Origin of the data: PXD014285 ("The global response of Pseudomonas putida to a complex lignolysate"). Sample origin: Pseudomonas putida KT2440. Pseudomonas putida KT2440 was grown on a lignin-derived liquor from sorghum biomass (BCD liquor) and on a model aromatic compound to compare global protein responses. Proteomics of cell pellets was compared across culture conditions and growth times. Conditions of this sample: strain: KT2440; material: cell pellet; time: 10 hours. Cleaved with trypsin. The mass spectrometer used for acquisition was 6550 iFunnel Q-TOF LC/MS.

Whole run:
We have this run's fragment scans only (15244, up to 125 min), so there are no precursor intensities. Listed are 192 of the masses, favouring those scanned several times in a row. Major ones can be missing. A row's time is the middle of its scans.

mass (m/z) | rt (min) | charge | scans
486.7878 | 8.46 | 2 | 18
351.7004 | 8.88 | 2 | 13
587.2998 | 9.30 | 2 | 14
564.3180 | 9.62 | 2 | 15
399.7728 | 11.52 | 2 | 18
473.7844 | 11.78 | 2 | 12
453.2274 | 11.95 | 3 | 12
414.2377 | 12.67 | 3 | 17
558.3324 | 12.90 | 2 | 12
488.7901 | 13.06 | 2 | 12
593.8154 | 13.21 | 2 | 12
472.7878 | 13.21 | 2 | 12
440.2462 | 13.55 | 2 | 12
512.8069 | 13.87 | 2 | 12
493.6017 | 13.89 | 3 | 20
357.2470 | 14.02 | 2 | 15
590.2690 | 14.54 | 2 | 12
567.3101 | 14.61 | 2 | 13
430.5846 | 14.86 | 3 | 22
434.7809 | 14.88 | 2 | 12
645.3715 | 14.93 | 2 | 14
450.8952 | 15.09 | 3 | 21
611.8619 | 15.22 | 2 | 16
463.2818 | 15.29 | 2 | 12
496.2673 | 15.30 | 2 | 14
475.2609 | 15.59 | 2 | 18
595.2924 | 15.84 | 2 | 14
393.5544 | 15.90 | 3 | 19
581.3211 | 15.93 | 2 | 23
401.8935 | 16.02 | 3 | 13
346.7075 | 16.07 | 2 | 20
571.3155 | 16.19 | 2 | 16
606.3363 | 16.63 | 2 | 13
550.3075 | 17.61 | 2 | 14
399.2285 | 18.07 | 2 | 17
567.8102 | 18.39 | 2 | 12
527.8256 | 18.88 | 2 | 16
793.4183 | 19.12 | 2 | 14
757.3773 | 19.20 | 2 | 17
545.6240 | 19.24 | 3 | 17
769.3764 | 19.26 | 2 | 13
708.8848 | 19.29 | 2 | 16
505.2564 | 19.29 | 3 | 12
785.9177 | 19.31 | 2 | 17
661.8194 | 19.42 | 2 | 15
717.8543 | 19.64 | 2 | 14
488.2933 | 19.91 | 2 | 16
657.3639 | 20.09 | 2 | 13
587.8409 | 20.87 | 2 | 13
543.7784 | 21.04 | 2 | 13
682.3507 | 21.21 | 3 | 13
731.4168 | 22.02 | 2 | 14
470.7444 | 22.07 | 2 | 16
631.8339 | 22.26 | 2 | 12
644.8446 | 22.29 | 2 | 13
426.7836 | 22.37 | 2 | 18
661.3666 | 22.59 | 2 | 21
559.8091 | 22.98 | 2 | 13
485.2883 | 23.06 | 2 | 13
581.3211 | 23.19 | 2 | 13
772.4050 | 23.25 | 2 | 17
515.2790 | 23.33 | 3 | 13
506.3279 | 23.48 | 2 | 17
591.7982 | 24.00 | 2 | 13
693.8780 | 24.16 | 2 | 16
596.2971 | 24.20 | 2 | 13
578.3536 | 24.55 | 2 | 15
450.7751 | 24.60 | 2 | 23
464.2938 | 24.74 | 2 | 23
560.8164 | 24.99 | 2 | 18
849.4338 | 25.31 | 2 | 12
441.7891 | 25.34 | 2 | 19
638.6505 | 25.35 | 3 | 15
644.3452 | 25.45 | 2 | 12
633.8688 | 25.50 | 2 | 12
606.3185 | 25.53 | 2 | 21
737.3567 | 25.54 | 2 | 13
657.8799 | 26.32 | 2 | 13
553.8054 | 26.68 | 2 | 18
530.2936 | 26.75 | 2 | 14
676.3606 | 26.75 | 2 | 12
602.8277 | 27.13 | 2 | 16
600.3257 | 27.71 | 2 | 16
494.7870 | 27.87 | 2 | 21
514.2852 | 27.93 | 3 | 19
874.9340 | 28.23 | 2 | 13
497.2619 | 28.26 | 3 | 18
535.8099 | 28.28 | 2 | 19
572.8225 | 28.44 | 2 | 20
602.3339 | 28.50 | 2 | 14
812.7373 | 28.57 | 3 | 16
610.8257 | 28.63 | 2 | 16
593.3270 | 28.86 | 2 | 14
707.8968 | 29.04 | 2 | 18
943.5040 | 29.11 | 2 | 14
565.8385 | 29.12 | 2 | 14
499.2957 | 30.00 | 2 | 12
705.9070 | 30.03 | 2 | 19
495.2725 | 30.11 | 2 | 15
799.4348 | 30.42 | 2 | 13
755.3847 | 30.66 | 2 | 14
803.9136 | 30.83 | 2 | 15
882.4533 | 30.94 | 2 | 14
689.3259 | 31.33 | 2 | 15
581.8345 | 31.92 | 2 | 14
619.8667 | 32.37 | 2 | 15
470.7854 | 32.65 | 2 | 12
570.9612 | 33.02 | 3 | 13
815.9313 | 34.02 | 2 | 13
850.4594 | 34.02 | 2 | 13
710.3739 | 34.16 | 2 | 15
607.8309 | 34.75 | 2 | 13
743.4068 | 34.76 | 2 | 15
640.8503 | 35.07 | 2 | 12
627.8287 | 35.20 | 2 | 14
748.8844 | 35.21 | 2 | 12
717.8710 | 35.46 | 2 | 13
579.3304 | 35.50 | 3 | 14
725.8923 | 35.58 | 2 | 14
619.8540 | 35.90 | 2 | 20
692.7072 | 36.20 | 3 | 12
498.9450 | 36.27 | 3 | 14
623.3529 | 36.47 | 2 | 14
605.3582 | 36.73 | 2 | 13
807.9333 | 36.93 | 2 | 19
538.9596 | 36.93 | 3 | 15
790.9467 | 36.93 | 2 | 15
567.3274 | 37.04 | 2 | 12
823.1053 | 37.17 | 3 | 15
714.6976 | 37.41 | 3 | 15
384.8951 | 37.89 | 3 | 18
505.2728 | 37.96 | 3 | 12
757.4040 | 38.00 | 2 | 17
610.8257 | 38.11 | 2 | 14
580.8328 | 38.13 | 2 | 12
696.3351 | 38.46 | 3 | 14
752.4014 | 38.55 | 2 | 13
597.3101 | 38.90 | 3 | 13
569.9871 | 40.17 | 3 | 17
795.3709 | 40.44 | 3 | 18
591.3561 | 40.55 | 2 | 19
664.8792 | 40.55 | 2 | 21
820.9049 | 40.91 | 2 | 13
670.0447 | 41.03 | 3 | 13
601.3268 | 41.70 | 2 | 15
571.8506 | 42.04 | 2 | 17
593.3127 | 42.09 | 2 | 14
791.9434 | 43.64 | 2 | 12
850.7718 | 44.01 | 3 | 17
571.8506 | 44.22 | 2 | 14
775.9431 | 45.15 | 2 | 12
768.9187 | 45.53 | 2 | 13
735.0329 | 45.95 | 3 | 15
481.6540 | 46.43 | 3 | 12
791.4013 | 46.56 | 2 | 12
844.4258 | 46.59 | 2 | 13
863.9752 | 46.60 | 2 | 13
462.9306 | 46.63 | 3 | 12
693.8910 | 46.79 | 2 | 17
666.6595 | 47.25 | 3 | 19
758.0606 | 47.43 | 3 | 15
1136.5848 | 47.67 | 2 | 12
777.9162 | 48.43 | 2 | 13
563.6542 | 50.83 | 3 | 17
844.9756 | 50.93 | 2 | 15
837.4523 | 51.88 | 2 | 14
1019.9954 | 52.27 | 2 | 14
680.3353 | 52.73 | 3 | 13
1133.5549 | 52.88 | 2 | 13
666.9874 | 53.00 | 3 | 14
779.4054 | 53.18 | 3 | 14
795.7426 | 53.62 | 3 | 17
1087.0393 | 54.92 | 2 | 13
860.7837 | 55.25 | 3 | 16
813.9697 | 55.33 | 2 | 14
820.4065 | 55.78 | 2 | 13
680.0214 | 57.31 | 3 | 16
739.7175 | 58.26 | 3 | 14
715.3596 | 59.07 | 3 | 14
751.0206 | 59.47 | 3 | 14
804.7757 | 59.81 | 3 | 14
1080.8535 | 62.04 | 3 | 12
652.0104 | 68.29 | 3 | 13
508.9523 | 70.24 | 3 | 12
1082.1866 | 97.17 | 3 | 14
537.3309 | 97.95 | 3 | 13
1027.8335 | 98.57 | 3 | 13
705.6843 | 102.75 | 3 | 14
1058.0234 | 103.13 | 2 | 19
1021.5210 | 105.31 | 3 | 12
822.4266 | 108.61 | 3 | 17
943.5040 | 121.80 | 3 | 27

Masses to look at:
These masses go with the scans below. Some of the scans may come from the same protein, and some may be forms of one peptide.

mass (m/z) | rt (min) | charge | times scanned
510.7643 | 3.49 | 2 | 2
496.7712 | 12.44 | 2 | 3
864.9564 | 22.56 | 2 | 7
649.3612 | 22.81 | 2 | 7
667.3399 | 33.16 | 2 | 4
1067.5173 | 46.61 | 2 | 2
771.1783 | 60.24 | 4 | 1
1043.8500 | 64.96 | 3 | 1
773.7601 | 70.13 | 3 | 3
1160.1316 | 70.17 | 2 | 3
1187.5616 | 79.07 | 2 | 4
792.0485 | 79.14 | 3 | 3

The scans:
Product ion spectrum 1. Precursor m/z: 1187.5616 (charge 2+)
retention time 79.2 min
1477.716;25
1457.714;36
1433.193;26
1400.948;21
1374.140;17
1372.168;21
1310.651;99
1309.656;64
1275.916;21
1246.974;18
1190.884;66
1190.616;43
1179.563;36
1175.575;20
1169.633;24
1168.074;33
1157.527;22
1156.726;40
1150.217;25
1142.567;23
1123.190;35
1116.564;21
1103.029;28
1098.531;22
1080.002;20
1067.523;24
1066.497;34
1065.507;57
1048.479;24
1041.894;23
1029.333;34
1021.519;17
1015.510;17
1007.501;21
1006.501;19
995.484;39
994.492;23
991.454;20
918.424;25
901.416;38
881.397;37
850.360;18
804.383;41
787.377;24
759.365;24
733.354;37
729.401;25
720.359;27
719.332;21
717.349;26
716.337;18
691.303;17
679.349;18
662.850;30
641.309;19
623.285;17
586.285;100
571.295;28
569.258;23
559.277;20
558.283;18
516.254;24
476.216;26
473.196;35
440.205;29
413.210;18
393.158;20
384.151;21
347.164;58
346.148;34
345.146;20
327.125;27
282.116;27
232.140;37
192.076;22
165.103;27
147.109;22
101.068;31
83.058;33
Candidate: SGAEQLFANFPAFLYELEDGR
Confidence in the match: 99%
Also possible: none close
From: Sarcosine oxidase (PP_3775, Q88GE9)
Peak labels:
  232.140 y2+
  347.164 y3+
  476.216 y4+
  881.397 y7+
  994.492 y8+
  1309.656 y11+
  1015.510 y17++
  345.146 b4+
  473.196 b5+
  586.285 b6+
  733.354 b7+
  804.383 b8+
  918.424 b9+
  1065.507 b10+
  720.359 y12-NH3++
  1006.501 y17-H2O++
  327.125 b4-H2O+
  569.258 b6-NH3+
  716.337 b7-NH3+
  787.377 b8-NH3+
  901.416 b9-NH3+
  1048.479 b10-NH3+
  1310.651 y11+ isotope

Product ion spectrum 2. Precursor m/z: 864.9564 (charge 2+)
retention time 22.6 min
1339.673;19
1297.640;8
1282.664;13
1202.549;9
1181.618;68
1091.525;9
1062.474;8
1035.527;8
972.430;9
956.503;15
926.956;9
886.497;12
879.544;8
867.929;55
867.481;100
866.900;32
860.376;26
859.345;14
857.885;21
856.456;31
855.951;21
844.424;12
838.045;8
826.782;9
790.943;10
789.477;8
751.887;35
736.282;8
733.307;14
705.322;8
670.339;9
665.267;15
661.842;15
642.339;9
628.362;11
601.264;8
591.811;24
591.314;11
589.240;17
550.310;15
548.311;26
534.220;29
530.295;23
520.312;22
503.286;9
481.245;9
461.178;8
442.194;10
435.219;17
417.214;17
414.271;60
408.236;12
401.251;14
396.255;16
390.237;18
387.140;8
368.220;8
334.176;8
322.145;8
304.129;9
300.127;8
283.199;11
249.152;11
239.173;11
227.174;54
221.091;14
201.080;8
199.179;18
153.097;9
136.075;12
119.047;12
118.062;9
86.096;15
Candidate: LLYGTPQIDNAEPGIK
Confidence in the match: 90%
Also possible: none close
From: Sarcosine oxidase (PP_3775, Q88GE9)
Peak labels:
  414.271 y4+
  956.503 y9+
  1181.618 y11+
  591.314 y11++
  1282.664 y12+
  1339.673 y13+
  670.339 y13++
  751.887 y14++
  227.174 b2+
  390.237 b3+
  548.311 b5+
  886.497 b8+
  661.842 y13-NH3++
  530.295 b5-H2O+
  1297.640 b12-H2O+
  199.179 a2+
  520.312 a5+
  855.951 prec-H2O++
  856.456 prec-NH3++
  334.176 LYG internal
  86.096 immonium L/I
  136.075 immonium Y

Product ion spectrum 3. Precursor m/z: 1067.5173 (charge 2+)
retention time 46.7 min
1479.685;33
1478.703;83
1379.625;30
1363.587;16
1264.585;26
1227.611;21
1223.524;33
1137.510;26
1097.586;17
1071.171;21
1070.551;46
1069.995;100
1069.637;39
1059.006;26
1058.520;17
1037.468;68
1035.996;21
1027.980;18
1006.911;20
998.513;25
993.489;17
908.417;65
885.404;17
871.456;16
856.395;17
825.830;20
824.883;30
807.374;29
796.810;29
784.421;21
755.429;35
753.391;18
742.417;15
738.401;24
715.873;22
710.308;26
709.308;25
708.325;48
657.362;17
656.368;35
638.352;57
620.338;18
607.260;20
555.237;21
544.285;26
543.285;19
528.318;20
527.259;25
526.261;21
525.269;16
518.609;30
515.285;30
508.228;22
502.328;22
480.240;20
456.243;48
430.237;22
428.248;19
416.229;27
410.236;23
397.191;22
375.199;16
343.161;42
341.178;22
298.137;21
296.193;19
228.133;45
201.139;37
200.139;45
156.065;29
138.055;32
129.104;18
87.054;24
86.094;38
Candidate: NLDLSIVDQVETVTDEESK
Confidence in the match: 99%
Also possible: none close
From: Cysteine synthase (cysK, Q88E95)
Peak labels:
  607.260 y5+
  807.374 y7+
  908.417 y8+
  1037.468 y9+
  1264.585 y11+
  1379.625 y12+
  1478.703 y13+
  228.133 b2+
  343.161 b3+
  456.243 b4+
  543.285 b5+
  656.368 b6+
  755.429 b7+
  998.513 b9+
  1097.586 b10+
  129.104 y1-H2O+
  525.269 b5-H2O+
  526.261 b5-NH3+
  638.352 b6-H2O+
  738.401 b7-NH3+
  87.054 a1+
  200.139 a2+
  428.248 a4+
  515.285 a5+
  1058.520 prec-H2O++
  1059.006 prec-NH3++
  86.094 immonium L/I

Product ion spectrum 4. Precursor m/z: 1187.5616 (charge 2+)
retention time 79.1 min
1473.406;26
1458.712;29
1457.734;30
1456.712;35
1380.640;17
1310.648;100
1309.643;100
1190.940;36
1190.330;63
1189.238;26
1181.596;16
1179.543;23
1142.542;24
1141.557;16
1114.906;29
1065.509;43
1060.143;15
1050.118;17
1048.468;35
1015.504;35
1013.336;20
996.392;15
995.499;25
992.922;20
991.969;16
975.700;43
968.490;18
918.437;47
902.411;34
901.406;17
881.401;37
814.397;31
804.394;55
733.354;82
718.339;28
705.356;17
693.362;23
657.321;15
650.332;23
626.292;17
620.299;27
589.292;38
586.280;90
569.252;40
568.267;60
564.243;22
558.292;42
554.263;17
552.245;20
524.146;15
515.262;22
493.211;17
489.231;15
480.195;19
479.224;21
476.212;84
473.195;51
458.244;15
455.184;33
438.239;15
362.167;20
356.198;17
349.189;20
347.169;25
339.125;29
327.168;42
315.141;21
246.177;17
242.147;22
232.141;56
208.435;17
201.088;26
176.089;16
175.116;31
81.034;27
The same precursor as scan 1 and at about the same time. Recurring here: scan 1's b9+, b10+, y2+, y3+, y4+, y7+, y11+ and y17++.
Candidate: SGAEQLFANFPAFLYELEDGR
Confidence in the match: 99%
Also possible: none close
From: Sarcosine oxidase (PP_3775, Q88GE9)
Peak labels:
  175.116 y1+
  232.141 y2+
  347.169 y3+
  476.212 y4+
  589.292 y5+
  718.339 y6+
  881.401 y7+
  1141.557 y9+
  1309.643 y11+
  1456.712 y12+
  1015.504 y17++
  473.195 b5+
  586.280 b6+
  733.354 b7+
  804.394 b8+
  918.437 b9+
  1065.509 b10+
  1380.640 b13+
  455.184 b5-H2O+
  568.267 b6-H2O+
  569.252 b6-NH3+
  901.406 b9-NH3+
  1048.468 b10-NH3+
  558.292 a6+
  705.356 a7+
  201.088 AE internal
  1310.648 y11+ isotope

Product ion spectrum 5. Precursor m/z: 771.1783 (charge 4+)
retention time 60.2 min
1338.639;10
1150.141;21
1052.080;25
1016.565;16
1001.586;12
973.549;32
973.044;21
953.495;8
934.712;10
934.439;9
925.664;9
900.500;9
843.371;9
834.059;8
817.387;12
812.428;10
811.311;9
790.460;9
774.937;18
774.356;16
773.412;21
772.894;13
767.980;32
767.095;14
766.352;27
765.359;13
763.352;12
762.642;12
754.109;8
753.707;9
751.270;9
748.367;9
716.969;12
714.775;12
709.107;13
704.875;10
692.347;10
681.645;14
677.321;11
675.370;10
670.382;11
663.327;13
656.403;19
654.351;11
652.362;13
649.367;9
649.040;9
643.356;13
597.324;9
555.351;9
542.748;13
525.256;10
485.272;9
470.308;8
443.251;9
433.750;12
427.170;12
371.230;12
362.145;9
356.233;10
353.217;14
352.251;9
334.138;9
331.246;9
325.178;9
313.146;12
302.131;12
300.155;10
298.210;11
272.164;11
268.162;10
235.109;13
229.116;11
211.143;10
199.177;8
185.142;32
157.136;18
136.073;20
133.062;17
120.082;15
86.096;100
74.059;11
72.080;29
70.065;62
Candidate: AILSVAVEPVASPLISQTLAGEELKPSPHK
Confidence in the match: 60%
Also possible: none close
From: Cysteine synthase (cysK, Q88E95), if the peptide is right
Peak labels:
  74.059 y1++
  973.044 y18++
  1016.565 y19++
  1052.080 y20++
  1150.141 y22++
  767.095 y22+++
  298.210 b3+
  555.351 b6+
  157.136 a2+
  300.155 AVE internal
  353.217 ELK-H2O internal
  371.230 ELK internal
  70.065 immonium P
  72.080 immonium V
  86.096 immonium L/I
  973.549 y18++ isotope

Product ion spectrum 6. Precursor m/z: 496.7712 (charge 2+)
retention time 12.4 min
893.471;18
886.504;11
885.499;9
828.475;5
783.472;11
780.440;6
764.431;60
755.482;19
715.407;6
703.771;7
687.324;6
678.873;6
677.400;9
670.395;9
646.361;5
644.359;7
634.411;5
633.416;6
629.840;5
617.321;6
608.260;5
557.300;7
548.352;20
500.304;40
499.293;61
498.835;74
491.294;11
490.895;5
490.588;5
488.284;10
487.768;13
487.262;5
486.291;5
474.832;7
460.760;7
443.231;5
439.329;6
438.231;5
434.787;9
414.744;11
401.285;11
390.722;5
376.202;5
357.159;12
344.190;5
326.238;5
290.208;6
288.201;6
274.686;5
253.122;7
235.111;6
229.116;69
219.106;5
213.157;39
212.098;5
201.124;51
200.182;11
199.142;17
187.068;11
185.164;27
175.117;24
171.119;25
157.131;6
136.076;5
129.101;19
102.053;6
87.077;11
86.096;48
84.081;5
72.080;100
Candidate: VESEFLLR
Confidence in the match: 99%
Also possible: none close
From: Sarcosine oxidase (PP_3775, Q88GE9)
Peak labels:
  175.117 y1+
  288.201 y2+
  401.285 y3+
  548.352 y4+
  274.686 y4++
  677.400 y5+
  764.431 y6+
  893.471 y7+
  229.116 b2+
  438.231 y7-H2O++
  687.324 b6-H2O+
  201.124 a2+
  487.768 prec-H2O++
  72.080 immonium V
  86.096 immonium L/I
  102.053 immonium E

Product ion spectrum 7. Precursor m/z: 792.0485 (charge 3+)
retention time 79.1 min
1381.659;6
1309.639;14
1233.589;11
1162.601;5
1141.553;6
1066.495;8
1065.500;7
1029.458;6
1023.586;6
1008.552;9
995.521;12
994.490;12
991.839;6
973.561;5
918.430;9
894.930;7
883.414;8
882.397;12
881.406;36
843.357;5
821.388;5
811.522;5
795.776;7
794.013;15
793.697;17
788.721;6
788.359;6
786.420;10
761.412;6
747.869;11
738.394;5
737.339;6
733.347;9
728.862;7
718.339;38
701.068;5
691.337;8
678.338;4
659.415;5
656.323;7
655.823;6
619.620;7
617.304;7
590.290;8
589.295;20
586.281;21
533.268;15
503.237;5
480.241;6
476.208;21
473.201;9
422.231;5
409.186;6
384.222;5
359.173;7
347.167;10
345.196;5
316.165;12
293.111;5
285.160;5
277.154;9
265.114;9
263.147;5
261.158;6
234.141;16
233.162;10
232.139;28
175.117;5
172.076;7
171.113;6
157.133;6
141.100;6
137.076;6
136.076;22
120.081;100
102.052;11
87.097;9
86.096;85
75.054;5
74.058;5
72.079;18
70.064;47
The same neutral mass as scan 1, at another charge and at about the same time. Shared peaks include scan 1's b9+, b10+, y2+, y3+, y4+, y7+, y8+ and y11+.
Candidate: SGAEQLFANFPAFLYELEDGR
Confidence in the match: 99%
Also possible: none close
From: Sarcosine oxidase (PP_3775, Q88GE9)
Peak labels:
  175.117 y1+
  232.139 y2+
  347.167 y3+
  476.208 y4+
  589.295 y5+
  718.339 y6+
  881.406 y7+
  994.490 y8+
  1141.553 y9+
  1309.639 y11+
  728.862 y12++
  821.388 y14++
  894.930 y15++
  473.201 b5+
  586.281 b6+
  733.347 b7+
  918.430 b9+
  1065.500 b10+
  1233.589 b12+
  261.158 LF internal
  277.154 LY internal
  293.111 YE internal
  316.165 FPA internal
  359.173 NFP internal
  70.064 immonium P
  86.096 immonium L/I
  120.081 immonium F
  136.076 immonium Y
  1066.495 b10+ isotope

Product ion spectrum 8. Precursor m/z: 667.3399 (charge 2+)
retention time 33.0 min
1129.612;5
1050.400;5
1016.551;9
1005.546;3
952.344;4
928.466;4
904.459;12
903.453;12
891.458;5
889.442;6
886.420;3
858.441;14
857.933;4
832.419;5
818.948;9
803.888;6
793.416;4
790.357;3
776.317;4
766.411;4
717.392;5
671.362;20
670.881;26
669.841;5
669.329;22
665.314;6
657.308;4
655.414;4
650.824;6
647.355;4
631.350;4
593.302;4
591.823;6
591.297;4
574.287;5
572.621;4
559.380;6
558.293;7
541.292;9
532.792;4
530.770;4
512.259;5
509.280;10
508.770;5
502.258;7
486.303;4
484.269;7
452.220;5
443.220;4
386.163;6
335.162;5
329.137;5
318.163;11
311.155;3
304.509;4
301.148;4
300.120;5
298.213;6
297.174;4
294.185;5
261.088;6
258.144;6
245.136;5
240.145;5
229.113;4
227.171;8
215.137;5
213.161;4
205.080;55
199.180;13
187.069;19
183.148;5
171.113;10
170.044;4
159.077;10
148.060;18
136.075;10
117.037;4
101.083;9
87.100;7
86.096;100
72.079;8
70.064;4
Candidate: LLDAAGYQALIGE
Confidence in the match: 90%
Also possible: none close
From: Glycine cleavage system H protein 2 (gcvH2, Q88CI8)
Peak labels:
  148.060 y1+
  205.080 y2+
  318.163 y3+
  793.416 y7+
  227.171 b2+
  484.269 b5+
  541.292 b6+
  832.419 b8+
  903.453 b9+
  1016.551 b10+
  1129.612 b11+
  187.069 y2-H2O+
  886.420 b9-NH3+
  199.180 a2+
  171.113 IG internal
  298.213 ALI internal
  86.096 immonium L/I
  136.075 immonium Y
  87.100 immonium L/I isotope
  904.459 b9+ isotope

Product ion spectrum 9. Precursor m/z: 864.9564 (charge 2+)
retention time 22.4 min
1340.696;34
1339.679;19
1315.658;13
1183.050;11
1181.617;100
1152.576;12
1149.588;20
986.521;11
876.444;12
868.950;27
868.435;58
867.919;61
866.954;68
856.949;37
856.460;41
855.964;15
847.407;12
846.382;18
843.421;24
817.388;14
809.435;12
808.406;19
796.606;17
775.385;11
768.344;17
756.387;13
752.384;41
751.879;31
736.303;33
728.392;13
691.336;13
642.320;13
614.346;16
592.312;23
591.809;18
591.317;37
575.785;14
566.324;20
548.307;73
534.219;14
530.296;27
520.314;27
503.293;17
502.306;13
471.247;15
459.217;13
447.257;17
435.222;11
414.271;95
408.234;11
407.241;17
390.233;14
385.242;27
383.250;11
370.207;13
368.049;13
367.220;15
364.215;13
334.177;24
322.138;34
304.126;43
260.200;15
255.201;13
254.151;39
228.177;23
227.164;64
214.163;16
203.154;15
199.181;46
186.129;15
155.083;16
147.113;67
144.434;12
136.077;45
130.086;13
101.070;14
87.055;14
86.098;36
Same precursor as scan 2 and at about the same time. Recurring here: that scan's b3+, b5+, y4+, y11+, y11++, y13+ and y14++.
Candidate: LLYGTPQIDNAEPGIK
Confidence in the match: 99%
Also possible: none close
From: Sarcosine oxidase (PP_3775, Q88GE9)
Peak labels:
  147.113 y1+
  260.200 y2+
  414.271 y4+
  614.346 y6+
  728.392 y7+
  843.421 y8+
  1181.617 y11+
  591.317 y11++
  1339.679 y13+
  751.879 y14++
  808.406 y15++
  390.233 b3+
  447.257 b4+
  548.307 b5+
  1315.658 b12+
  130.086 y1-NH3+
  530.296 b5-H2O+
  756.387 b7-NH3+
  199.181 a2+
  520.314 a5+
  855.964 prec-H2O++
  856.460 prec-NH3++
  322.138 YGT internal
  334.177 LYG internal
  435.222 LYGT internal
  86.098 immonium L/I
  87.055 immonium N
  101.070 immonium Q
  136.077 immonium Y
  752.384 y14++ isotope

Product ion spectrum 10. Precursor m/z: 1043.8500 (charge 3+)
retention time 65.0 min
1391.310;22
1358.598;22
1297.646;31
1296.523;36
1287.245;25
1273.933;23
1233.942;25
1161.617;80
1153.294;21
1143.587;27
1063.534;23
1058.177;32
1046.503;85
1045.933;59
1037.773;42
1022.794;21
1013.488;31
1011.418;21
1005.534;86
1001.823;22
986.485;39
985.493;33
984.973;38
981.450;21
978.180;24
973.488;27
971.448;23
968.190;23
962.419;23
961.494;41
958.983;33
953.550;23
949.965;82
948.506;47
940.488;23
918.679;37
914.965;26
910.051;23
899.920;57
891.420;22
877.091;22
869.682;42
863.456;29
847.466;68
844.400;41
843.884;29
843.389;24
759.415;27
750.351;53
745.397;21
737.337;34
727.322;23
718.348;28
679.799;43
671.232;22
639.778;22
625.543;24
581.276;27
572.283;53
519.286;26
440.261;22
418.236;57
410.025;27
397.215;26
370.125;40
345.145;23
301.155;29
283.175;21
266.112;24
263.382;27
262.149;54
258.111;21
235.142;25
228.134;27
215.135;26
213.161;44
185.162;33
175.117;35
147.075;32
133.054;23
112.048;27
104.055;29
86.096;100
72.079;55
Candidate: TTGPEIWNDTDGAIDVLVAGVGTGGTITGVSR
Confidence in the match: 90%
Also possible: none close
From: Cysteine synthase (cysK, Q88E95)
Peak labels:
  175.117 y1+
  262.149 y2+
  418.236 y4+
  519.286 y5+
  847.466 y9+
  948.506 y10+
  1005.534 y11+
  1161.617 y13+
  1358.598 b13+
  228.134 VAG internal
  72.079 immonium V
  86.096 immonium L/I

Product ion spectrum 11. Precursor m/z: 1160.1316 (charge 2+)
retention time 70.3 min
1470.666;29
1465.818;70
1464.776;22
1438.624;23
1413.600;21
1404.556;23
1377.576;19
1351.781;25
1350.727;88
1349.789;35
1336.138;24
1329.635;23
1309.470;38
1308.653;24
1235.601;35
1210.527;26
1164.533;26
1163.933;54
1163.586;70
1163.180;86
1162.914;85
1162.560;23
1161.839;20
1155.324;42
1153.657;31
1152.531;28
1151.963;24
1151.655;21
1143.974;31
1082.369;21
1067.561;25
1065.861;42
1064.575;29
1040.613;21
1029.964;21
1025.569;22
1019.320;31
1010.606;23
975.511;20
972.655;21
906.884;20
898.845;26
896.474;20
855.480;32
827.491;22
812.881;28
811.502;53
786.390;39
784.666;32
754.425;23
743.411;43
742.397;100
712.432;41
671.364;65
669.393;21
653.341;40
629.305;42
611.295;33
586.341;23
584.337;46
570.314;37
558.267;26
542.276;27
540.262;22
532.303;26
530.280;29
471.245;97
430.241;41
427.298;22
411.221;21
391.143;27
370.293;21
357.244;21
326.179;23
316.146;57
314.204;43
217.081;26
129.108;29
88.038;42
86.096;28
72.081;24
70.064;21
Candidate: TDVLELAIDPVGGDIVQLNLPK
Confidence in the match: 99%
Also possible: none close
From: Membrane protein insertase YidC (yidC, P0A140)
Peak labels:
  357.244 y3+
  712.432 y6+
  811.502 y7+
  1153.657 y11+
  1349.789 y13+
  217.081 b2+
  316.146 b3+
  671.364 b6+
  742.397 b7+
  855.480 b8+
  1067.561 b10+
  411.221 b4-H2O+
  540.262 b5-H2O+
  653.341 b6-H2O+
  70.064 immonium P
  72.081 immonium V
  86.096 immonium L/I
  88.038 immonium D

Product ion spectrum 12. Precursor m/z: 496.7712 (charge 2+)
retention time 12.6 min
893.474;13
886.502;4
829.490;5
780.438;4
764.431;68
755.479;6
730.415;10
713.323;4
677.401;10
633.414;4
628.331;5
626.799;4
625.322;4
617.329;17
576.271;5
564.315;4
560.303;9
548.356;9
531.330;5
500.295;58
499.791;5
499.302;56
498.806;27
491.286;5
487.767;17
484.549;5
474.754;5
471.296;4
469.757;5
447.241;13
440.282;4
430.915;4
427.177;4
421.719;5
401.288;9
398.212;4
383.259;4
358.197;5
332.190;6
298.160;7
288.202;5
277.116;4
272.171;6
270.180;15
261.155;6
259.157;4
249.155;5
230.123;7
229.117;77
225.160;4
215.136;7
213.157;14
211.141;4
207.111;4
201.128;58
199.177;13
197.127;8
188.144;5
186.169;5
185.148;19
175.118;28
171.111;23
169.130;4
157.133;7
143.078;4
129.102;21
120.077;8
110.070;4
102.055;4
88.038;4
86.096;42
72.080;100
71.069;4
The same precursor as scan 6 and at about the same time. The peaks in common include scan 6's b2+, y1+, y2+, y3+, y4+, y5+, y6+ and y7+.
Candidate: VESEFLLR
Confidence in the match: 99%
Also possible: none close
From: Sarcosine oxidase (PP_3775, Q88GE9)
Peak labels:
  175.118 y1+
  288.202 y2+
  401.288 y3+
  548.356 y4+
  677.401 y5+
  764.431 y6+
  893.474 y7+
  447.241 y7++
  229.117 b2+
  531.330 y4-NH3+
  427.177 b4-H2O+
  487.767 prec-H2O++
  72.080 immonium V
  86.096 immonium L/I
  102.055 immonium E
  230.123 b2+ isotope

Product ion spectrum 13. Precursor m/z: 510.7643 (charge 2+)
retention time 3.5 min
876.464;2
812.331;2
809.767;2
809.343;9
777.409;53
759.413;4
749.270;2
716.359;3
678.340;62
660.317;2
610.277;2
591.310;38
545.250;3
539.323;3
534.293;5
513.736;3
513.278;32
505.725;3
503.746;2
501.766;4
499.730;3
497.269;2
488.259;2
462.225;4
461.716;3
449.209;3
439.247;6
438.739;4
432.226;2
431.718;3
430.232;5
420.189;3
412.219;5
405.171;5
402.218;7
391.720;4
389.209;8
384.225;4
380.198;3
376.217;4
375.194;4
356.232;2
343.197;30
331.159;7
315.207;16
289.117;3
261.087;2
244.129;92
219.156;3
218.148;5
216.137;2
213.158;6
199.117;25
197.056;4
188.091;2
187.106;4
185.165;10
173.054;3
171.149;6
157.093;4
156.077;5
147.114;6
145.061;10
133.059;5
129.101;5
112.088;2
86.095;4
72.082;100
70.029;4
Candidate: SGVVSGSAASAK
Confidence in the match: 99%
Also possible: none close
From: Sarcosine oxidase (PP_3775, Q88GE9)
Peak labels:
  147.114 y1+
  218.148 y2+
  376.217 y4+
  534.293 y6+
  591.310 y7+
  678.340 y8+
  777.409 y9+
  389.209 y9++
  876.464 y10+
  438.739 y10++
  145.061 b2+
  244.129 b3+
  343.197 b4+
  430.232 b5+
  716.359 b9+
  129.101 y1-H2O+
  331.159 y8-NH3++
  759.413 y9-H2O+
  380.198 y9-H2O++
  412.219 b5-H2O+
  216.137 a3+
  501.766 prec-H2O++
  187.106 VS internal
  72.082 immonium V

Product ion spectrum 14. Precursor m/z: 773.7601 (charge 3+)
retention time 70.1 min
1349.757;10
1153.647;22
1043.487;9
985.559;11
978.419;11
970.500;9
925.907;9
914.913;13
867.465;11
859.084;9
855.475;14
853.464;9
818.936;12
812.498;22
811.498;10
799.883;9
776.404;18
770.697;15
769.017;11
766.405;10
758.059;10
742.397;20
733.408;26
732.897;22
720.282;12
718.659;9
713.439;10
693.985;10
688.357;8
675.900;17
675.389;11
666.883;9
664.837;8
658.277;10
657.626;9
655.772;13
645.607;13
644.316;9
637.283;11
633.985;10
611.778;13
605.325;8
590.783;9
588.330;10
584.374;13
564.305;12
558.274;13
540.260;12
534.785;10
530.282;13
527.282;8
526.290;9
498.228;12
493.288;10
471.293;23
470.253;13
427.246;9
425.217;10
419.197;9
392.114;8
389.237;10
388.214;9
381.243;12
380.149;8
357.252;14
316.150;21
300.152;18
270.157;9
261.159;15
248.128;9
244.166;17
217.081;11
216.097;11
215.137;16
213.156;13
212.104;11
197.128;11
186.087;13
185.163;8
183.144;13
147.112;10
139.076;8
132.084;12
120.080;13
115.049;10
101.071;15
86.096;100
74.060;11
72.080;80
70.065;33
Same neutral mass as scan 11, at another charge and at about the same time. The peaks in common include that scan's b2+, b3+, b7+, b8+, y3+, y7+ and y11+.
Candidate: TDVLELAIDPVGGDIVQLNLPK
Confidence in the match: 99%
Also possible: none close
From: Membrane protein insertase YidC (yidC, P0A140)
Peak labels:
  147.112 y1+
  74.060 y1++
  244.166 y2+
  357.252 y3+
  471.293 y4+
  584.374 y5+
  811.498 y7+
  1153.647 y11+
  1349.757 y13+
  675.389 y13++
  732.897 y14++
  217.081 b2+
  316.150 b3+
  558.274 b5+
  742.397 b7+
  855.475 b8+
  970.500 b9+
  666.883 y13-NH3++
  540.260 b5-H2O+
  530.282 a5+
  300.152 AID internal
  70.065 immonium P
  72.080 immonium V
  86.096 immonium L/I
  101.071 immonium Q

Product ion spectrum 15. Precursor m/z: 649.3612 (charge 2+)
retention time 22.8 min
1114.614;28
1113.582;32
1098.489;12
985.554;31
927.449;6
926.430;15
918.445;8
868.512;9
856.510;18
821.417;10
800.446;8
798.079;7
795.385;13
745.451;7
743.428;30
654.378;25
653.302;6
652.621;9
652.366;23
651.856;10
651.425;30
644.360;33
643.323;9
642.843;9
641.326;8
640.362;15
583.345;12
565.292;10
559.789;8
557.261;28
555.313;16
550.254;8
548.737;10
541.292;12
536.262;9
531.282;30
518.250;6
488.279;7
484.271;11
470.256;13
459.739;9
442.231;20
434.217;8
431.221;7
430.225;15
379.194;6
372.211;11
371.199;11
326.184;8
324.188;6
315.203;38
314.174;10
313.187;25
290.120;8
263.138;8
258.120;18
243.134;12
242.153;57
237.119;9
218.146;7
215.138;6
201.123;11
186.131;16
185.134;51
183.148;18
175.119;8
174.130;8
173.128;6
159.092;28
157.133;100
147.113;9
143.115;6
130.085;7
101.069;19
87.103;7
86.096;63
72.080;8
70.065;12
Candidate: ALGAELVLTDPAK
Confidence in the match: 90%
Also possible: none close
From: Cysteine synthase (cysK, Q88E95)
Peak labels:
  147.113 y1+
  218.146 y2+
  315.203 y3+
  430.225 y4+
  531.282 y5+
  644.360 y6+
  743.428 y7+
  372.211 y7++
  856.510 y8+
  985.554 y9+
  242.153 b3+
  313.187 b4+
  442.231 b5+
  555.313 b6+
  654.378 b7+
  868.512 b9+
  130.085 y1-NH3+
  201.123 y2-NH3+
  314.174 y6-NH3++
  484.271 y9-H2O++
  157.133 a2+
  640.362 prec-H2O++
  215.138 LT internal
  243.134 EL internal
  70.065 immonium P
  72.080 immonium V
  86.096 immonium L/I

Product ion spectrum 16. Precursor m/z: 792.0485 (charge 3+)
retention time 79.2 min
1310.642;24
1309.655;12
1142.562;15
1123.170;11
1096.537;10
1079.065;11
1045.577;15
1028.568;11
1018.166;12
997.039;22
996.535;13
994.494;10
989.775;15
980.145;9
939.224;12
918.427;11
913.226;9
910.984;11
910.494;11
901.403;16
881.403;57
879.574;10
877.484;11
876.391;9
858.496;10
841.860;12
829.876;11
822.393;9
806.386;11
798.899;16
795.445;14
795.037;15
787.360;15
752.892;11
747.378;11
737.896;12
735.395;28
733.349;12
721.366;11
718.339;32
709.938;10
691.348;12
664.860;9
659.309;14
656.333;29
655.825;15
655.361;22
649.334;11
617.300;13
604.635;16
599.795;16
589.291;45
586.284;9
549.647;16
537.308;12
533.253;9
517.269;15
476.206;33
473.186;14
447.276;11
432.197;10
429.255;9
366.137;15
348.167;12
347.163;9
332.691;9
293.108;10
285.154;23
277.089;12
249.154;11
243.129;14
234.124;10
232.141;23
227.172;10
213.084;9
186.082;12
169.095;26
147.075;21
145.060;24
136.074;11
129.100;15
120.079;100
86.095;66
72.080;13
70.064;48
Same precursor as scan 7 and at about the same time. Shared peaks include that scan's y2+, y3+, y4+, y5+, y6+, y7+, y8+ and y11+.
Candidate: SGAEQLFANFPAFLYELEDGR
Confidence in the match: 99%
Also possible: none close
From: Sarcosine oxidase (PP_3775, Q88GE9)
Peak labels:
  232.141 y2+
  347.163 y3+
  476.206 y4+
  589.291 y5+
  718.339 y6+
  881.403 y7+
  994.494 y8+
  1309.655 y11+
  145.060 b2+
  586.284 b6+
  733.349 b7+
  918.427 b9+
  432.197 y7-H2O++
  787.360 b8-NH3+
  901.403 b9-NH3+
  70.064 immonium P
  86.095 immonium L/I
  120.079 immonium F
  136.074 immonium Y

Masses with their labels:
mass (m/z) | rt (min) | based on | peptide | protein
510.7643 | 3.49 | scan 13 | SGVVSGSAASAK | Sarcosine oxidase (Q88GE9)
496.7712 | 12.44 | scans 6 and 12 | VESEFLLR | Sarcosine oxidase (Q88GE9)
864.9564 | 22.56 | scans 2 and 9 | LLYGTPQIDNAEPGIK | Sarcosine oxidase (Q88GE9)
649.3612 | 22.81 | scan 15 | ALGAELVLTDPAK | cysK
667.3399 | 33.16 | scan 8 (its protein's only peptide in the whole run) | LLDAAGYQALIGE | gcvH2 (rests on one peptide)
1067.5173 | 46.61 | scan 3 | NLDLSIVDQVETVTDEESK | cysK
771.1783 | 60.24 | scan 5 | AILSVAVEPVASPLISQTLAGEELKPSPHK (uncertain) | cysK, if the peptide is right
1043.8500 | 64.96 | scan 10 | TTGPEIWNDTDGAIDVLVAGVGTGGTITGVSR | cysK
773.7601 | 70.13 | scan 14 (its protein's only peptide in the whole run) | TDVLELAIDPVGGDIVQLNLPK | yidC (rests on one peptide)
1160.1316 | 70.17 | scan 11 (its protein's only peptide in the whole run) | TDVLELAIDPVGGDIVQLNLPK | yidC (rests on one peptide)
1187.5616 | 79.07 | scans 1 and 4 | SGAEQLFANFPAFLYELEDGR | Sarcosine oxidase (Q88GE9)
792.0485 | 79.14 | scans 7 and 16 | SGAEQLFANFPAFLYELEDGR | Sarcosine oxidase (Q88GE9)

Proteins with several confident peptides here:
- Scans 1, 2, 4, 6, 7, 9, 12, 13 and 16: 4 peptides of Sarcosine oxidase (PP_3775, Q88GE9). These scans cover residues 98-109, 179-186 and 232-268 of its 382 residues.
- Scans 3, 10 and 15: 3 peptides of Cysteine synthase (cysK, Q88E95). These scans cover residues 108-120, 158-189 and 239-257 of its 324 residues. Scan 5 may belong here too.